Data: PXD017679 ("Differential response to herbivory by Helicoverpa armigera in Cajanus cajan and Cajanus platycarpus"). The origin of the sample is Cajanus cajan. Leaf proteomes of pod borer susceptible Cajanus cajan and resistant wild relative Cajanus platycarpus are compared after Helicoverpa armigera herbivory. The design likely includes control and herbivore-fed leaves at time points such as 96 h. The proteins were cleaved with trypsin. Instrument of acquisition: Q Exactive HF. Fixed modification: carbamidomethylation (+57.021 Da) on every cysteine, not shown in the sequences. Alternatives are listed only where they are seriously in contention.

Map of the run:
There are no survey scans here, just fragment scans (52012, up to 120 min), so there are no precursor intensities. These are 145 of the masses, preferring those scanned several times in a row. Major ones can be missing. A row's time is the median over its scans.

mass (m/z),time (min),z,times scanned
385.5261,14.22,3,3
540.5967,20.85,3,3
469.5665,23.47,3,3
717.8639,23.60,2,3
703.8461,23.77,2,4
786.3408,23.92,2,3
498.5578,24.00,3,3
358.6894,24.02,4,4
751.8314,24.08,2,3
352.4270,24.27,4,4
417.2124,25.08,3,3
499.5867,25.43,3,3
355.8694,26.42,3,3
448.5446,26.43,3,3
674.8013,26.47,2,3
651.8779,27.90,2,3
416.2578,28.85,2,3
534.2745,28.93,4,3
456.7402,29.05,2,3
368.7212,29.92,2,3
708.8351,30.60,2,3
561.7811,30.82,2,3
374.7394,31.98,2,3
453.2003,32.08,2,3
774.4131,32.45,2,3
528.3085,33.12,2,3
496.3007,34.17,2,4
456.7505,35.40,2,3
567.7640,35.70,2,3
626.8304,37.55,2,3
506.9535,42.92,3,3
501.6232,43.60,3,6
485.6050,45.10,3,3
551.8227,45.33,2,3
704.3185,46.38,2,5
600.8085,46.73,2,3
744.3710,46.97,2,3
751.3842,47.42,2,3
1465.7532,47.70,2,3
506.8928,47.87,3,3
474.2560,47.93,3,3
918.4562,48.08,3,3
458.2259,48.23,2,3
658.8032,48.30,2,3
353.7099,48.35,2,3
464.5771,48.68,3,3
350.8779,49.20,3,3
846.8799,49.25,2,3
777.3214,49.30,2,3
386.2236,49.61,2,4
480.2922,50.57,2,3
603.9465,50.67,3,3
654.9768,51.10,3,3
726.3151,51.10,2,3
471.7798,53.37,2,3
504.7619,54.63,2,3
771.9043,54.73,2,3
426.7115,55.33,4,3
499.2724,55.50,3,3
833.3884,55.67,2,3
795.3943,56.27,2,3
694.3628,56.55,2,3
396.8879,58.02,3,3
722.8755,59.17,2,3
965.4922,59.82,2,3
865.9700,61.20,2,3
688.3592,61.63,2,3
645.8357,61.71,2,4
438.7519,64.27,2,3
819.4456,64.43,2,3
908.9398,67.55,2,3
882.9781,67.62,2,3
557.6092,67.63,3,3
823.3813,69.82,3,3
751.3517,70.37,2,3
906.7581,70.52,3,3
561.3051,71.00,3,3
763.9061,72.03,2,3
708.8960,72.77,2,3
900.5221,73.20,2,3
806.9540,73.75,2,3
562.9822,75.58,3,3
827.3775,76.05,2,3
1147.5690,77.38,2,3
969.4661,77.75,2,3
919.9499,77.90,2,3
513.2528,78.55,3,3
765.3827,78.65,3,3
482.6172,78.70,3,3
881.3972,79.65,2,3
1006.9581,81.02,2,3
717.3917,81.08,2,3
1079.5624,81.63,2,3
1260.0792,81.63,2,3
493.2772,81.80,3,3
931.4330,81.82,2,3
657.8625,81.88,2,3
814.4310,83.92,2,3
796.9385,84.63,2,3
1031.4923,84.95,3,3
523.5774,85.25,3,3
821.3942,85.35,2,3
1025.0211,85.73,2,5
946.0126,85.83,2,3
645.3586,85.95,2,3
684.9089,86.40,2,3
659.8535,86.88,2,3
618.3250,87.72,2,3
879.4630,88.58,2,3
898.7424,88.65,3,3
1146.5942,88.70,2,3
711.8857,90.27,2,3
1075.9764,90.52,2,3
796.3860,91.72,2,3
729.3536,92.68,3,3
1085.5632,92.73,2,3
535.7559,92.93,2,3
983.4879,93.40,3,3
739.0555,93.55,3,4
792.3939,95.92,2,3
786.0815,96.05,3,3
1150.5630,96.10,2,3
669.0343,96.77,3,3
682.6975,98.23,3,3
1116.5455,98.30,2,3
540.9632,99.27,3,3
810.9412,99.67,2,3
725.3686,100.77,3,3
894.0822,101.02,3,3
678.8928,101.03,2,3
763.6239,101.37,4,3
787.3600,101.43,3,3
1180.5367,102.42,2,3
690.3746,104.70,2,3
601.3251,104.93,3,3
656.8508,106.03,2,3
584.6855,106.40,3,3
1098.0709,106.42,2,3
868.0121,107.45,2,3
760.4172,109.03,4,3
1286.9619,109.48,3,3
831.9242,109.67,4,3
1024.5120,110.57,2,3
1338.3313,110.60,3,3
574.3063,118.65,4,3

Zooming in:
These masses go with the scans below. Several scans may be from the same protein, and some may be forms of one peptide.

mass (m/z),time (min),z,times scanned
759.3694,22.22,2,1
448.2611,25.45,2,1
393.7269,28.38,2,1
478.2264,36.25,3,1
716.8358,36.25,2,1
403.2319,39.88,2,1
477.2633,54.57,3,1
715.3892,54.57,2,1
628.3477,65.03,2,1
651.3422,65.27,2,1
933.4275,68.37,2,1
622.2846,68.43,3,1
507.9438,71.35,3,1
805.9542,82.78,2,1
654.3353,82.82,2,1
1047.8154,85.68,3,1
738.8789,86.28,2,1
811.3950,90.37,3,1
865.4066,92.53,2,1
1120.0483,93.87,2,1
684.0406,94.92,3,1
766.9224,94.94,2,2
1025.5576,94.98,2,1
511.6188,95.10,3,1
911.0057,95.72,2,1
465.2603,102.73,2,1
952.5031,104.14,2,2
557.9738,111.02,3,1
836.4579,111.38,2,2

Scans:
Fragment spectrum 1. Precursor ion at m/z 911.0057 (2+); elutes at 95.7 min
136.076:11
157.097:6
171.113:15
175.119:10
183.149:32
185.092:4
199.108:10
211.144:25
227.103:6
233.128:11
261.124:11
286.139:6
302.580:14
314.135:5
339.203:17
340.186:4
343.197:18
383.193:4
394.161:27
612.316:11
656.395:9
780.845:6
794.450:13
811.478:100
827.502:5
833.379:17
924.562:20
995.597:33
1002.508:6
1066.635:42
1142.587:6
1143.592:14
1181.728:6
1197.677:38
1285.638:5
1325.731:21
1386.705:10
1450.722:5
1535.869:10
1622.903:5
Marked peaks: y1 175.119 | y7 811.478 | y8 924.562 | y9 995.597 | y10 1066.635 | y11 1197.677 | y12 1325.731 | y14 1535.869 | y15 1622.903 | b2 199.108 | b3 286.139 | b4 383.193 | y7-NH3 794.450 | a2 171.113 | PS-CO internal 157.097 | PI-CO internal 183.149 | PS internal 185.092 | PI internal 211.144 | PIQ internal 339.203 | PIQMAA internal 612.316
Candidate: TPSPIQMAAIPLGLQQR
Posterior probability: 99%
From: DEAD-box ATP-dependent RNA helicase 21 (KK1_026039, A0A151SBF3)

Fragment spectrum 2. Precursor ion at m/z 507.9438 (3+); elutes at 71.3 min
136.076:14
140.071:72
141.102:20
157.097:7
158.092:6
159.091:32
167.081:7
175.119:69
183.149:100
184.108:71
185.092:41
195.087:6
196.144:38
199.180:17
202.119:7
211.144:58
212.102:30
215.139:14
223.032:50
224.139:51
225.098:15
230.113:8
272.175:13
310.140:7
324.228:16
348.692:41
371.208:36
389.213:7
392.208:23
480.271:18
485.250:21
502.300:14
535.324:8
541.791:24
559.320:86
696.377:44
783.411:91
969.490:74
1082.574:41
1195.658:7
Marked peaks: y1 175.119 | y3 389.213 | y4 502.300 | y5 559.320 | y6 696.377 | y6++ 348.692 | y7 783.411 | y7++ 392.208 | y8 969.490 | y8++ 485.250 | y9 1082.574 | y9++ 541.791 | y10 1195.658 | b2 230.113 | y1-NH3 158.092 | y3-H2O 371.208 | b2-H2O 212.102 | b3-NH3 310.140 | b5-H2O 535.324 | a2 202.119 | PI-CO internal 183.149 | HG internal 195.087 | PI internal 211.144 | SH internal 225.098 | PIL internal 324.228 | Imm-W 159.091
Candidate: QTPILWSHGLVDR
Posterior probability: 99%
From: Acyl-protein thioesterase 1 (KK1_004590, A0A151STY0)

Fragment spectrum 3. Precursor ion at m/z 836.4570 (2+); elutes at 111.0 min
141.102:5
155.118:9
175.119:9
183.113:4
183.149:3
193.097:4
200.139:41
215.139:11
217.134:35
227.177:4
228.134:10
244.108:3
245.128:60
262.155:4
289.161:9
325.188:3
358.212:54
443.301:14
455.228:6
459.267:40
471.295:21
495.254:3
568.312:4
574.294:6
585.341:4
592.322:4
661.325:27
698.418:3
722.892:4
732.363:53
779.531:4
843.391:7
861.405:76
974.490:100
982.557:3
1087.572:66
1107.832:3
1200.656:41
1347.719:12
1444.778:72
Marked peaks: y1 175.119 | y3 289.161 | y5 459.267 | y6 574.294 | y7 661.325 | y8 732.363 | y9 861.405 | y10 974.490 | y11 1087.572 | y12 1200.656 | y13 1347.719 | y14 1444.778 | y14++ 722.892 | b2 228.134 | b3 325.188 | b5 585.341 | b6 698.418 | y9-H2O 843.391 | y12-NH3++ 592.322 | b4-NH3 455.228 | b5-NH3 568.312 | a2 200.139 | PF-CO internal 217.134 | LL internal 227.177 | PF internal 245.128 | IPF internal 358.212 | IPFL internal 471.295
Candidate: NIPFLLLEASDAVGGR
Posterior probability: 99%
From: Protoporphyrinogen oxidase (KK1_023546, A0A151T226)

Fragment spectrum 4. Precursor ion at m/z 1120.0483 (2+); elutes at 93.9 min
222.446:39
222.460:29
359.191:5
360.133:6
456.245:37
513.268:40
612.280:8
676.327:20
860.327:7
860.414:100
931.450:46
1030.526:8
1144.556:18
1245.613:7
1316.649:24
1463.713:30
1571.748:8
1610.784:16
Marked peaks: y3 359.191 | y4 456.245 | y5 513.268 | y6 676.327 | y8 860.414 | y9 931.450 | y10 1030.526 | y11 1144.556 | y12 1245.613 | y13 1316.649 | y14 1463.713 | y15 1610.784 | b6-NH3 612.280 | NNM internal 360.133
Candidate: GIVNNMFFATNVAPSYGPPDK
Posterior probability: 99%
From: Protoporphyrinogen oxidase (KK1_023546, A0A151T226)

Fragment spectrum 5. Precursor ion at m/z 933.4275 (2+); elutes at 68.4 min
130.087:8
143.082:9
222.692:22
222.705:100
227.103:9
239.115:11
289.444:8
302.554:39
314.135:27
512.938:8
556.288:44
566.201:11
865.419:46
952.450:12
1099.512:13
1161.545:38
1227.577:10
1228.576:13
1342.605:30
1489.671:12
Marked peaks: y4 556.288 | y7 865.419 | y8 952.450 | y9 1099.512 | y10 1227.577 | y11 1342.605 | y12 1489.671 | b2 239.115 | y10 13C 1228.576
Candidate: HTHFDQFSPPDFYAR isolated at M+1
Posterior probability: 99%
From: Phosphoinositide phospholipase C (KK1_020083, A0A151U975)

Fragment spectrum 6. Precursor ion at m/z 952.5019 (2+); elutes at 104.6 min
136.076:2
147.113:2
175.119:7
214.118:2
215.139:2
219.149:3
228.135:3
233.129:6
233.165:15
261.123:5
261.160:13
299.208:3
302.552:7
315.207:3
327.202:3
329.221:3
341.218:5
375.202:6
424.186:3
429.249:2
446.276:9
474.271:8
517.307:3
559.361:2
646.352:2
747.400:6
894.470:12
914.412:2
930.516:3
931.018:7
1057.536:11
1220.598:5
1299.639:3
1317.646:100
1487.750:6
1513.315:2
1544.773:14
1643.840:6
Marked peaks: y1 175.119 | y4 517.307 | y5 646.352 | y6 747.400 | y7 894.470 | y8 1057.536 | y9 1220.598 | y10 1317.646 | y12 1487.750 | y13 1544.773 | y14 1643.840 | b2 261.160 | b5 474.271 | y10-H2O 1299.639 | a2 233.165 | a5 446.276 | VGG internal 214.118 | GGL internal 228.135 | PY-CO internal 233.129 | PY internal 261.123 | VGGL internal 327.202 | PYY internal 424.186 | Imm-Y 136.076
Candidate: IFVGGLPYYFTETQIR
Posterior probability: 99%
From: Splicing factor U2af large subunit (KK1_015698, A0A151SZL6)

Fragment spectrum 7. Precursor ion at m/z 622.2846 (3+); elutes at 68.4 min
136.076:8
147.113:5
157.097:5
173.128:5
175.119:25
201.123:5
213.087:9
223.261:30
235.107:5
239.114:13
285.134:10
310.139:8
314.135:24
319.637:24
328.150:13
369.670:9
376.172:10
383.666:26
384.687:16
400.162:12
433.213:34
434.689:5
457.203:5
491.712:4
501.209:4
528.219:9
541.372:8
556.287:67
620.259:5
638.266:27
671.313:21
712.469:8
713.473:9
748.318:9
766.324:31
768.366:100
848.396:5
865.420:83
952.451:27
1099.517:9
Marked peaks: y1 175.119 | y4 556.287 | y5 671.313 | y6 768.366 | y6++ 384.687 | y7 865.420 | y7++ 433.213 | y8 952.451 | y9 1099.517 | b2 239.114 | b3 376.172 | b5 638.266 | b5++ 319.637 | b6 766.324 | b6++ 383.666 | b7++ 457.203 | y7-NH3 848.396 | b5-H2O 620.259 | b6-H2O 748.318 | b8-H2O++ 491.712 | PD internal 213.087 | FS internal 235.107 | HF internal 285.134 | PPD internal 310.139 | HFD internal 400.162 | THFD internal 501.209 | HFDQ internal 528.219 | Imm-Y 136.076
Candidate: HTHFDQFSPPDFYAR
Posterior probability: 99%
From: Phosphoinositide phospholipase C (KK1_020083, A0A151U975)

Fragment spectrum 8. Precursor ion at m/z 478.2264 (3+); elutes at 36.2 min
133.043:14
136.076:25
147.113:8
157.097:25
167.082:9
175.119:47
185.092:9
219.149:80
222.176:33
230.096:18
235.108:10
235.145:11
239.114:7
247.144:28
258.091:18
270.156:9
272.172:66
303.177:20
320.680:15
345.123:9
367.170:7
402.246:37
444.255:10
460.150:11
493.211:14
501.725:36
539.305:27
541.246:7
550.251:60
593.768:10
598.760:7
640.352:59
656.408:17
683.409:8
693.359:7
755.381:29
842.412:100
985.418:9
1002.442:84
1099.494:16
Marked peaks: y1 175.119 | y2 303.177 | y3 402.246 | y4 539.305 | y4++ 270.156 | y5 640.352 | y5++ 320.680 | y6 755.381 | y7 842.412 | y8 1002.442 | y8++ 501.725 | y9 1099.494 | y9++ 550.251 | y9+++ 367.170 | y10++ 593.768 | b2 247.144 | y8-NH3 985.418 | y8-NH3++ 493.211 | y9-H2O++ 541.246 | a2 219.149 | SP-CO internal 157.097 | SP-H2O internal 167.082 | SP internal 185.092 | PC-CO internal 230.096 | FS internal 235.108 | TH internal 239.114 | PC internal 258.091 | SPC internal 345.123 | PCSD internal 460.150 | Imm-C(cam) 133.043
Candidate: VFSPCSDTHVQR
Posterior probability: 99%
From: Expp1 protein (KK1_032519, A0A151RTP4)

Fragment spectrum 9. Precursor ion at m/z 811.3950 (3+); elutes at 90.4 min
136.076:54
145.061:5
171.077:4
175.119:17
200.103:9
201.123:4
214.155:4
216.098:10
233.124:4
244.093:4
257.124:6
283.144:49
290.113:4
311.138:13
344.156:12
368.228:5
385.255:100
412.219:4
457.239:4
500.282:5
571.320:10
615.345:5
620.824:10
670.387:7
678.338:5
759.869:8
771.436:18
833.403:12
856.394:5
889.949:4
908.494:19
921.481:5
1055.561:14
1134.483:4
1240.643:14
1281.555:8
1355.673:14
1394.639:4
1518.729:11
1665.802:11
Marked peaks: y1 175.119 | y3 385.255 | y4 500.282 | y5 571.320 | y6 670.387 | y7 771.436 | y8 908.494 | y9 1055.561 | y11 1240.643 | y11++ 620.824 | y12 1355.673 | y12++ 678.338 | y13 1518.729 | y13++ 759.869 | y14 1665.802 | y14++ 833.403 | y15++ 889.949 | b2 311.138 | y3-NH3 368.228 | a2 283.144 | SG internal 145.061 | AQ internal 200.103 | TV internal 201.123 | SGA internal 216.098 | GAQ internal 257.124 | SGAQ internal 344.156 | Imm-Y 136.076
Candidate: FYSGAQIFYDGQFHTVADPLR
Posterior probability: 99%
From: Protoporphyrinogen oxidase (KK1_023546, A0A151T226)

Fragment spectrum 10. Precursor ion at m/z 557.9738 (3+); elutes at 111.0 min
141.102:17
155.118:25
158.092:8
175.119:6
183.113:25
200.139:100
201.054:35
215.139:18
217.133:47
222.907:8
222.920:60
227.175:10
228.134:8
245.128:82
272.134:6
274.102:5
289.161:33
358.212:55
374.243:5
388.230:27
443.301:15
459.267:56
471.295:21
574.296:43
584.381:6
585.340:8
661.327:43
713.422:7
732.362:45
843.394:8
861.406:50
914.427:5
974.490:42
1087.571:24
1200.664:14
The same neutral mass as scan 3, at another charge and at about the same time. Recurring here: scan 3's y5, y6, y7, y8, y9, y10, y11 and y12.
Marked peaks: y1 175.119 | y3 289.161 | y4 388.230 | y5 459.267 | y6 574.296 | y7 661.327 | y8 732.362 | y9 861.406 | y10 974.490 | y11 1087.571 | y12 1200.664 | b2 228.134 | b5 585.340 | y1-NH3 158.092 | y3-NH3 272.134 | y9-H2O 843.394 | a2 200.139 | PF-CO internal 217.133 | LL internal 227.175 | PF internal 245.128 | ASD internal 274.102 | IPF internal 358.212 | FLL internal 374.243 | IPFL internal 471.295 | PFLLL internal 584.381 | PFLLLE internal 713.422
Candidate: NIPFLLLEASDAVGGR
Posterior probability: 99%
From: Protoporphyrinogen oxidase (KK1_023546, A0A151T226)

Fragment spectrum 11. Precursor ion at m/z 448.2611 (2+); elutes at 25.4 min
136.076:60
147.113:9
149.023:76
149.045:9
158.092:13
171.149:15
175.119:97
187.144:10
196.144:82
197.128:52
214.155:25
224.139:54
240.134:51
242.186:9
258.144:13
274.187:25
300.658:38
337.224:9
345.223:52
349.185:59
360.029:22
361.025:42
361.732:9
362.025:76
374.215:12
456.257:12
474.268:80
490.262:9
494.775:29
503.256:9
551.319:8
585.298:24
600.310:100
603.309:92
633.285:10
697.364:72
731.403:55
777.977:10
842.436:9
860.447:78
Marked peaks: none made
Candidate: not identified
A peptide near this m/z would explain some peaks: QIIKEKEEAVR/3 at m/z 448.26, with y1 175.119 | y2 274.187 | y3 345.223 | y4 474.268 | y5 603.309 | y6 731.403 | y7 860.447

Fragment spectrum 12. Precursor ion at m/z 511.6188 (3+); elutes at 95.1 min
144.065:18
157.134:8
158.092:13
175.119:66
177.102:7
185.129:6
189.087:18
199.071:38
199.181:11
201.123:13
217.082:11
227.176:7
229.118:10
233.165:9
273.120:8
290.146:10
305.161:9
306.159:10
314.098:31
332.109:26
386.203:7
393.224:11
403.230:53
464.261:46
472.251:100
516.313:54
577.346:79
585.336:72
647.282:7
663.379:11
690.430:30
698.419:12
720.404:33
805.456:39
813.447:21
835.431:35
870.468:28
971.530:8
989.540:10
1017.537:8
Marked peaks: none made
Candidate: no confident match

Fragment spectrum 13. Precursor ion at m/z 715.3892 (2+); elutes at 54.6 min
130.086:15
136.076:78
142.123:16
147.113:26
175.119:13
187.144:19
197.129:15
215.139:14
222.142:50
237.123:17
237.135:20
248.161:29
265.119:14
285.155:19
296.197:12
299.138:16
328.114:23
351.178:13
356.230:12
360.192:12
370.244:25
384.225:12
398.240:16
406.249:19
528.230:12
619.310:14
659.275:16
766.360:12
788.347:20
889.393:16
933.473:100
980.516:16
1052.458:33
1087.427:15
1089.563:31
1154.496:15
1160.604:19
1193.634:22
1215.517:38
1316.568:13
Marked peaks: y1 147.113 | y3 406.249 | y8 933.473 | y10 1089.563 | y11 1160.604 | b5 398.240 | y1-NH3 130.086 | a5 370.244 | PDD internal 328.114 | PDDTV internal 528.230 | PDDTVM internal 659.275
Candidate: VGIAGVPDDTVMKK
Posterior probability: 90%
From: Phosphoinositide phospholipase C (KK1_020083, A0A151U975)

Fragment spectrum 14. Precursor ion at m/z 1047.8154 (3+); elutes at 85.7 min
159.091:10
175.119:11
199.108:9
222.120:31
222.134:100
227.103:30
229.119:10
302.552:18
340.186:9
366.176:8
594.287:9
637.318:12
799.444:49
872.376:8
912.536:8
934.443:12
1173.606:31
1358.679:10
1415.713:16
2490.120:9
Marked peaks: y1 175.119 | y6 799.444 | y7 912.536 | y9 1173.606 | y11 1358.679 | y12 1415.713 | b2 229.119 | b5 594.287 | b7 872.376 | EVH internal 366.176 | Imm-W 159.091
Candidate: VEVHEYDMSEKDDFGGQTCLPVWELR isolated at M+2
Posterior probability: 90%
From: Phosphoinositide phospholipase C (KK1_020083, A0A151U975)

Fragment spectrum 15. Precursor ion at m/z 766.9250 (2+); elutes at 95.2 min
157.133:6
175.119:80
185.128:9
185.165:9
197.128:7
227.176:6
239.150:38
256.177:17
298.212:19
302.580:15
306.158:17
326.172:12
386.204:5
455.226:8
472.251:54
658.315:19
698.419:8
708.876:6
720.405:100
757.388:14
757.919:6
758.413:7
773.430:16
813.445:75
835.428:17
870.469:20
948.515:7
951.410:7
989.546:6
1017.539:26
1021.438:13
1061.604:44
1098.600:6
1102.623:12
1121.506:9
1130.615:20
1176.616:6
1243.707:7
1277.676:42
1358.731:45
Marked peaks: none made
Candidate: no peptide assigned

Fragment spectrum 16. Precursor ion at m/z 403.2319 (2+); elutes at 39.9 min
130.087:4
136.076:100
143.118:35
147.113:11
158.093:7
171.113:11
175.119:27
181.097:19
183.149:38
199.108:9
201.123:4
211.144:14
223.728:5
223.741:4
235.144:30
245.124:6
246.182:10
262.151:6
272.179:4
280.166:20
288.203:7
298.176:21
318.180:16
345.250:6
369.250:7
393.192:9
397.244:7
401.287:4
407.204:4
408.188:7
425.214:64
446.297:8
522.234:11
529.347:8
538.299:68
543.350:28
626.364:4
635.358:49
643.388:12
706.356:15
Marked peaks: y1 175.119 | y2 262.151 | y3 425.214 | y4 538.299 | y5 635.358 | y5++ 318.180 | b2 171.113 | y1-NH3 158.093 | y2-NH3 245.124 | y3-H2O 407.204 | y3-NH3 408.188 | a2 143.118 | PL-CO internal 183.149 | PL internal 211.144 | Imm-Y 136.076
Candidate: AVPLYSR
Posterior probability: 90%
From: Phosphoinositide phospholipase C (KK1_020083, A0A151U975)

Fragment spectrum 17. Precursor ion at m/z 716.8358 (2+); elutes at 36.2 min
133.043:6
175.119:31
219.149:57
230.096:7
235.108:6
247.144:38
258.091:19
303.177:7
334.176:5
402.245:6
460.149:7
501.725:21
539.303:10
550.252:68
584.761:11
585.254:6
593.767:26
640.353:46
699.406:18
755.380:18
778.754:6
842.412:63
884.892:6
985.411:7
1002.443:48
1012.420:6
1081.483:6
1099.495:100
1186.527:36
Same neutral mass as scan 8, in a different charge state and at about the same time. Shared peaks include scan 8's y5, y6, y7, y8, y8++, y9, y9++ and y10++.
Marked peaks: y1 175.119 | y2 303.177 | y3 402.245 | y4 539.303 | y5 640.353 | y6 755.380 | y7 842.412 | y8 1002.443 | y8++ 501.725 | y9 1099.495 | y9++ 550.252 | y10 1186.527 | y10++ 593.767 | b2 247.144 | b3 334.176 | y8-NH3 985.411 | y9-H2O 1081.483 | y10-H2O++ 584.761 | y10-NH3++ 585.254 | a2 219.149 | PC-CO internal 230.096 | FS internal 235.108 | PC internal 258.091 | PCSD internal 460.149 | Imm-C(cam) 133.043
Candidate: VFSPCSDTHVQR
Posterior probability: 99%
From: Expp1 protein (KK1_032519, A0A151RTP4)

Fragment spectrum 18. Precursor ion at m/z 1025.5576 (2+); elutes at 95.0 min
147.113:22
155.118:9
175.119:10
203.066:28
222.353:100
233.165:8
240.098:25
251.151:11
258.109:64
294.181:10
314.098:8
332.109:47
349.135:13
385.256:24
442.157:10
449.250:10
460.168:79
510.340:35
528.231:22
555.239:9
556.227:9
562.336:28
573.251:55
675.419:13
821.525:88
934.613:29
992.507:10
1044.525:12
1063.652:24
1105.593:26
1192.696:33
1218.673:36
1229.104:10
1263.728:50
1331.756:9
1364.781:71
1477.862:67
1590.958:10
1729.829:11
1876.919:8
Marked peaks: y1 147.113 | y4 510.340 | y7 821.525 | y8 934.613 | y9 1063.652 | y10 1192.696 | y11 1263.728 | y12 1364.781 | y13 1477.862 | y14 1590.958 | b2 203.066 | b3 332.109 | b4 460.168 | b5 573.251 | b3-H2O 314.098 | b4-H2O 442.157 | b5-H2O 555.239 | b5-NH3 556.227 | EQ-H2O internal 240.098 | LH internal 251.151 | EQ internal 258.109 | PTLH internal 449.250 | PTLHL internal 562.336 | PTLHLL internal 675.419
Candidate: SDEQILTAEELPTLHLLK
Posterior probability: 99%
From: Protoporphyrinogen oxidase (KK1_023546, A0A151T226)

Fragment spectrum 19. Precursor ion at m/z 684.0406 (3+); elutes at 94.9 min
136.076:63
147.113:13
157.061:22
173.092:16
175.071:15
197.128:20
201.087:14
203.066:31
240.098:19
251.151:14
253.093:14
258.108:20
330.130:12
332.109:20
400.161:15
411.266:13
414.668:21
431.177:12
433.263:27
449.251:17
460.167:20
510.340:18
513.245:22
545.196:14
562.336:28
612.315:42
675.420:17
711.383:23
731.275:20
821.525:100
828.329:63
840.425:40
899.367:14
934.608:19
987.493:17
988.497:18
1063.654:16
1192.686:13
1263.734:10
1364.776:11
Same neutral mass as scan 18, at another charge and at about the same time. Recurring here: that scan's y1, y4, y7, y8, y9, y10, y11 and y12.
Marked peaks: y1 147.113 | y4 510.340 | y7 821.525 | y7++ 411.266 | y8 934.608 | y9 1063.654 | y10 1192.686 | y11 1263.734 | y12 1364.776 | b2 203.066 | b3 332.109 | b4 460.167 | a2 175.071 | AEE internal 330.130 | TAEE internal 431.177 | PTLH internal 449.251 | PTLHL internal 562.336 | PTLHLL internal 675.420
Candidate: SDEQILTAEELPTLHLLK
Posterior probability: 99%
From: Protoporphyrinogen oxidase (KK1_023546, A0A151T226)

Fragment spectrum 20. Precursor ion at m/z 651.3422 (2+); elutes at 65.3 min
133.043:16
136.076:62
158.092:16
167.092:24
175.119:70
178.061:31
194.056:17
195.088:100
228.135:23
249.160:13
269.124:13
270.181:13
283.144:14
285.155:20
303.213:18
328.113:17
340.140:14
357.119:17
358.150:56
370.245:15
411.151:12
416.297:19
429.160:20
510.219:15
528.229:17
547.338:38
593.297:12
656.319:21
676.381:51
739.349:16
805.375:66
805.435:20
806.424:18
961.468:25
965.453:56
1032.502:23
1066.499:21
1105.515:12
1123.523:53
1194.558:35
Against scan 13, this peptide measures about 128.09 Da lighter. Shifted by that mass: scan 13's y8 to 805.375 (y7 here), y10 to 961.468 (y9 here), y11 to 1032.502 (y10 here).
Marked peaks: y5 593.297 | y7 805.375 | y9 961.468 | y10 1032.502 | b3 270.181
Candidate: VGIAGVPDDTVMK
Posterior probability: 90%
From: Phosphoinositide phospholipase C (KK1_020083, A0A151U975)
Likely interfering peptide: GHYLNATAGTCEEMIKR/3 at m/z 650.98, with y1 175.119 | b2 195.088 | y2 303.213 | b3 358.150 | y3 416.297 | y4 547.338 | b6 656.319 | y5 676.381 | y7 965.453 | y8 1066.499 | y9 1123.523 | y10 1194.558

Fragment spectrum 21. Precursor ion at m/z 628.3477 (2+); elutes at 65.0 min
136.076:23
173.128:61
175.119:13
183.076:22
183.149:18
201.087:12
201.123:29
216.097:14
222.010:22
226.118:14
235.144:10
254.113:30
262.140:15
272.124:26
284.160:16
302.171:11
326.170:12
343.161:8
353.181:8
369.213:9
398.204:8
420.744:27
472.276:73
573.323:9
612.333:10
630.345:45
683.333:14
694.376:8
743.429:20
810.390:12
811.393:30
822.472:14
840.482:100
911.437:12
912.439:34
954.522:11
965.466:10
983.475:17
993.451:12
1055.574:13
Marked peaks: y2 262.140 | y4 472.276 | y5 573.323 | y6 630.345 | y7 743.429 | y8 840.482 | y8++ 420.744 | y9 954.522 | y10 1055.574 | b2 201.123 | b3 302.171 | y6-H2O 612.333 | y8-H2O 822.472 | b3-H2O 284.160 | b4-H2O 398.204 | a2 173.128 | TN internal 216.097 | PLD internal 326.170 | PIGT internal 369.213
Candidate: SLTNPIGTPLDK
Posterior probability: 99%
From: Protoporphyrinogen oxidase (KK1_023546, A0A151T226)

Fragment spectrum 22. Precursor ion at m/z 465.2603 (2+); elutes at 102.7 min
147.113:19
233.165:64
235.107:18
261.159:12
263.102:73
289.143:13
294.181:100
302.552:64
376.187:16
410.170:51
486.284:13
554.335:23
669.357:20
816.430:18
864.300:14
Marked peaks: y1 147.113 | y2 294.181 | y4 554.335 | y5 669.357 | y6 816.430 | b2 261.159 | b3 376.187 | a2 233.165 | FD-CO internal 235.107 | FD internal 263.102 | FDF internal 410.170
Candidate: LFDFIFK
Posterior probability: 99%
From: Protoporphyrinogen oxidase (KK1_023546, A0A151T226)

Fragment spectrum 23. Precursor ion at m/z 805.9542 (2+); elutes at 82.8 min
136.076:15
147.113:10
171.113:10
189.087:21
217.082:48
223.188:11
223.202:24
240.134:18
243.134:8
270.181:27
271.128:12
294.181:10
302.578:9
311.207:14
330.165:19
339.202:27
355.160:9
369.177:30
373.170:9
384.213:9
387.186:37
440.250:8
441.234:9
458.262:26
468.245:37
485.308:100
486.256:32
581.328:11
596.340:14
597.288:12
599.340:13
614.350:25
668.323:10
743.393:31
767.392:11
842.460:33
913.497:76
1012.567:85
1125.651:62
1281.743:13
Marked peaks: y1 147.113 | y5 485.308 | y6 614.350 | y7 743.393 | y8 842.460 | y9 913.497 | y10 1012.567 | y11 1125.651 | y13 1281.743 | b2 217.082 | b3 330.165 | b4 387.186 | b5 486.256 | b6 599.340 | y6-H2O 596.340 | b4-H2O 369.177 | b5-H2O 468.245 | b6-H2O 581.328 | a2 189.087 | a5 458.262 | LG internal 171.113 | PAA internal 240.134 | EL internal 243.134 | LGV internal 270.181 | PAAV internal 339.202
Candidate: SELGVIVAVEEPAAVK
Posterior probability: 99%
From: Protoporphyrinogen oxidase (KK1_023546, A0A151T226)

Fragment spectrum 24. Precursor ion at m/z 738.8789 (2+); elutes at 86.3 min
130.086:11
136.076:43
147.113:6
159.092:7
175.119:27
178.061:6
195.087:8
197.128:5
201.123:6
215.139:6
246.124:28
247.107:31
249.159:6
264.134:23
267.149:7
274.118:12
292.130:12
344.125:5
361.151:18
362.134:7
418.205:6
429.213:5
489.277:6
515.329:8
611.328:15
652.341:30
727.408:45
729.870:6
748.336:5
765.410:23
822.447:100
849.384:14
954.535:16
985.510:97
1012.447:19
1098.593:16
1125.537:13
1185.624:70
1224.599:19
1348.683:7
Marked peaks: y1 175.119 | y4 489.277 | y5 652.341 | y7 822.447 | y8 985.510 | y9 1098.593 | y10 1185.624 | y11 1348.683 | b2 292.130 | b2-H2O 274.118 | b3-H2O 361.151 | b3-NH3 362.134 | a2 264.134 | precursor-H2O++ 729.870 | SL internal 201.123 | Imm-Y 136.076
Candidate: QYSLYGLYSNLR
Posterior probability: 99%
From: Expp1 protein (KK1_032519, A0A151RTP4)

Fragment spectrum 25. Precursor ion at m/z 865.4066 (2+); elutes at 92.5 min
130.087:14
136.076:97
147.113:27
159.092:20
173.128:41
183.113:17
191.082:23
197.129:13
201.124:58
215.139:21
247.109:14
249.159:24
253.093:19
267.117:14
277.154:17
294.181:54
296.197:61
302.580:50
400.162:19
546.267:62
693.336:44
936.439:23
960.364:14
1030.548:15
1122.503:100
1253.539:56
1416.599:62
Marked peaks: y1 147.113 | y2 294.181 | y4 546.267 | y5 693.336 | y7 936.439 | y9 1122.503 | y10 1253.539 | y11 1416.599 | b2 201.124 | y1-NH3 130.087 | y2-NH3 277.154 | b2-H2O 183.113 | b3-H2O 296.197 | a2 173.128 | TI-H2O internal 197.129 | TI internal 215.139 | HD internal 253.093 | FHD internal 400.162 | Imm-Y 136.076 | Imm-W 159.092
Candidate: VTIYMGEGWFHDFK
Posterior probability: 99%
From: Phosphoinositide phospholipase C (KK1_020083, A0A151U975)

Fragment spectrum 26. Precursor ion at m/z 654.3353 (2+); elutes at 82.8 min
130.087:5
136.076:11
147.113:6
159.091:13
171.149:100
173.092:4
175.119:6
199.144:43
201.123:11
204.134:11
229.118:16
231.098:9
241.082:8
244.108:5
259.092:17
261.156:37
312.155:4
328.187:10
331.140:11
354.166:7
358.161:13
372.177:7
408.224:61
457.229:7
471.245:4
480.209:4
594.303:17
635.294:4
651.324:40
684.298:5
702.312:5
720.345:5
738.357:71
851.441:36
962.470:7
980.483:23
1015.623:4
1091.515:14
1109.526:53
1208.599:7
Marked peaks: y1 147.113 | y2 204.134 | y3 261.156 | y4 408.224 | y5 594.303 | y6 651.324 | y7 738.357 | y8 851.441 | y9 980.483 | y10 1109.526 | y11 1208.599 | b2 199.144 | b3 328.187 | b4 457.229 | y1-NH3 130.087 | y7-H2O 720.345 | y9-H2O 962.470 | y10-H2O 1091.515 | a2 171.149 | LS internal 201.123 | VE internal 229.118 | EE-CO internal 231.098 | EE-H2O internal 241.082 | GW internal 244.108 | EE internal 259.092 | SGW internal 331.140 | EEL-H2O internal 354.166 | VEE internal 358.161 | EEL internal 372.177 | VEEL internal 471.245 | Imm-W 159.091
Candidate: VVEELSGWFGGK
Posterior probability: 99%
From: Protoporphyrinogen oxidase (KK1_023546, A0A151T226)

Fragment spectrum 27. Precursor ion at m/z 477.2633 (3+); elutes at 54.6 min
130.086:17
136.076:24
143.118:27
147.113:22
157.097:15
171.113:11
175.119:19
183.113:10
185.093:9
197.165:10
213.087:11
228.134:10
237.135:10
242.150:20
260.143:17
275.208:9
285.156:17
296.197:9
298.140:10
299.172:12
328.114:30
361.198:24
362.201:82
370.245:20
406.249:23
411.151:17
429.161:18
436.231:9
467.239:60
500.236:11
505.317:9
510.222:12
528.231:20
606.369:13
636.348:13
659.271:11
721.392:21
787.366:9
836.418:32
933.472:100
The same neutral mass as scan 13, in a different charge state and at about the same time. The peaks in common include scan 13's y1, y3 and y8.
Marked peaks: y1 147.113 | y2 275.208 | y3 406.249 | y4 505.317 | y5 606.369 | y6 721.392 | y6++ 361.198 | y7 836.418 | y8 933.472 | y8++ 467.239 | b2 157.097 | y1-NH3 130.086 | GI-CO internal 143.118 | GI internal 171.113 | PD-CO internal 185.093 | PD internal 213.087 | AGV internal 228.134 | GIA internal 242.150 | MK internal 260.143 | GIAG internal 299.172 | PDD internal 328.114 | PDDT internal 429.161 | PDDTV internal 528.231 | PDDTVM internal 659.271
Candidate: VGIAGVPDDTVMKK
Posterior probability: 99%
From: Phosphoinositide phospholipase C (KK1_020083, A0A151U975)

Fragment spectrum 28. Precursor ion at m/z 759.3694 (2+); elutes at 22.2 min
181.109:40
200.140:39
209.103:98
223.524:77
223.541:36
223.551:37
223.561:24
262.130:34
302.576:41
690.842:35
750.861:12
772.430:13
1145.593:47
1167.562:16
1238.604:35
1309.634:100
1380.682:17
Marked peaks: none made
Candidate: no reliable match

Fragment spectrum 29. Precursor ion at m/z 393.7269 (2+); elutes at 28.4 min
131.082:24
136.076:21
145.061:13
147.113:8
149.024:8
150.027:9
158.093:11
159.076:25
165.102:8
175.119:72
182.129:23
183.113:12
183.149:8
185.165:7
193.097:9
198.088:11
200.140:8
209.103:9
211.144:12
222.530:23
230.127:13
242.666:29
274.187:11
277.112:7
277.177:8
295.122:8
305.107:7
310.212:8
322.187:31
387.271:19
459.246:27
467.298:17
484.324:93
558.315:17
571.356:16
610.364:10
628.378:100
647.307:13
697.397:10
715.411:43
Marked peaks: y1 175.119 | y2 274.187 | y3 387.271 | y4 484.324 | y4++ 242.666 | y5 571.356 | y6 628.378 | y7 715.411 | b2 159.076 | y1-NH3 158.093 | y4-NH3 467.298 | y5-H2O++ 277.177 | y6-H2O 610.364 | y7-H2O 697.397 | b3-H2O 198.088 | a2 131.082 | SG internal 145.061 | PL-CO internal 183.149 | PL internal 211.144 | PLV internal 310.212
Candidate: ASGSPLVR
Posterior probability: 99%
From: Protoporphyrinogen oxidase (KK1_023546, A0A151T226)

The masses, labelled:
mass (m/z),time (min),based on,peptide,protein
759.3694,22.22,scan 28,unassigned,-
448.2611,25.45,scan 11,unassigned,-
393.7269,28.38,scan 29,ASGSPLVR,Protoporphyrinogen oxidase (A0A151T226)
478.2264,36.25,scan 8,VFSPCSDTHVQR,Expp1 protein (A0A151RTP4)
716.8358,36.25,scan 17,VFSPCSDTHVQR,Expp1 protein (A0A151RTP4)
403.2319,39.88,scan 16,AVPLYSR,Phosphoinositide phospholipase C (A0A151U975)
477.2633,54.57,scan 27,VGIAGVPDDTVMKK,Phosphoinositide phospholipase C (A0A151U975)
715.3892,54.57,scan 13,VGIAGVPDDTVMKK,Phosphoinositide phospholipase C (A0A151U975)
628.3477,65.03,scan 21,SLTNPIGTPLDK,Protoporphyrinogen oxidase (A0A151T226)
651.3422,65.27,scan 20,VGIAGVPDDTVMK,Phosphoinositide phospholipase C (A0A151U975)
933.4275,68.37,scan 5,HTHFDQFSPPDFYAR isolated at M+1,Phosphoinositide phospholipase C (A0A151U975)
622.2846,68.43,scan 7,HTHFDQFSPPDFYAR,Phosphoinositide phospholipase C (A0A151U975)
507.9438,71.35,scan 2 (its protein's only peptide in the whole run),QTPILWSHGLVDR,Acyl-protein thioesterase 1 (A0A151STY0) (rests on one peptide)
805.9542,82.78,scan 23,SELGVIVAVEEPAAVK,Protoporphyrinogen oxidase (A0A151T226)
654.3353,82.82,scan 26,VVEELSGWFGGK,Protoporphyrinogen oxidase (A0A151T226)
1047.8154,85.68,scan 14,VEVHEYDMSEKDDFGGQTCLPVWELR isolated at M+2,Phosphoinositide phospholipase C (A0A151U975)
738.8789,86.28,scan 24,QYSLYGLYSNLR,Expp1 protein (A0A151RTP4)
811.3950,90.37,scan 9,FYSGAQIFYDGQFHTVADPLR,Protoporphyrinogen oxidase (A0A151T226)
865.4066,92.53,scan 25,VTIYMGEGWFHDFK,Phosphoinositide phospholipase C (A0A151U975)
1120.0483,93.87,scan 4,GIVNNMFFATNVAPSYGPPDK,Protoporphyrinogen oxidase (A0A151T226)
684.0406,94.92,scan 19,SDEQILTAEELPTLHLLK,Protoporphyrinogen oxidase (A0A151T226)
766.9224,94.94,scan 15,unassigned,-
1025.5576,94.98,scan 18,SDEQILTAEELPTLHLLK,Protoporphyrinogen oxidase (A0A151T226)
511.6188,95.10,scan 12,unassigned,-
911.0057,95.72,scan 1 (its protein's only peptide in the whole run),TPSPIQMAAIPLGLQQR,DEAD-box ATP-dependent RNA helicase 21 (A0A151SBF3) (rests on one peptide)
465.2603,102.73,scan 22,LFDFIFK,Protoporphyrinogen oxidase (A0A151T226)
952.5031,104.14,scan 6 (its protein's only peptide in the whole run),IFVGGLPYYFTETQIR,Splicing factor U2af large subunit (A0A151SZL6) (rests on one peptide)
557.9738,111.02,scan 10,NIPFLLLEASDAVGGR,Protoporphyrinogen oxidase (A0A151T226)
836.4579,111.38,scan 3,NIPFLLLEASDAVGGR,Protoporphyrinogen oxidase (A0A151T226)

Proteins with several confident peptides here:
- Scans 3, 4, 9, 10, 18, 19, 21, 22, 23, 26 and 29: 9 peptides of Protoporphyrinogen oxidase (KK1_023546, A0A151T226). These scans cover residues 65-80, 119-139, 147-158, 172-189, 221-227, 272-279, 288-303, 347-367 and 390-401 of its 472 residues.
- Scans 5, 7, 13, 14, 16, 20, 25 and 27: 6 peptides of Phosphoinositide phospholipase C (KK1_020083, A0A151U975). These scans cover residues 995-1037, 1067-1092 and 1097-1103 of its 1120 residues.
- Scans 8, 17 and 24: 2 peptides of Expp1 protein (KK1_032519, A0A151RTP4). These scans cover residues 30-41 and 221-232 of its 243 residues.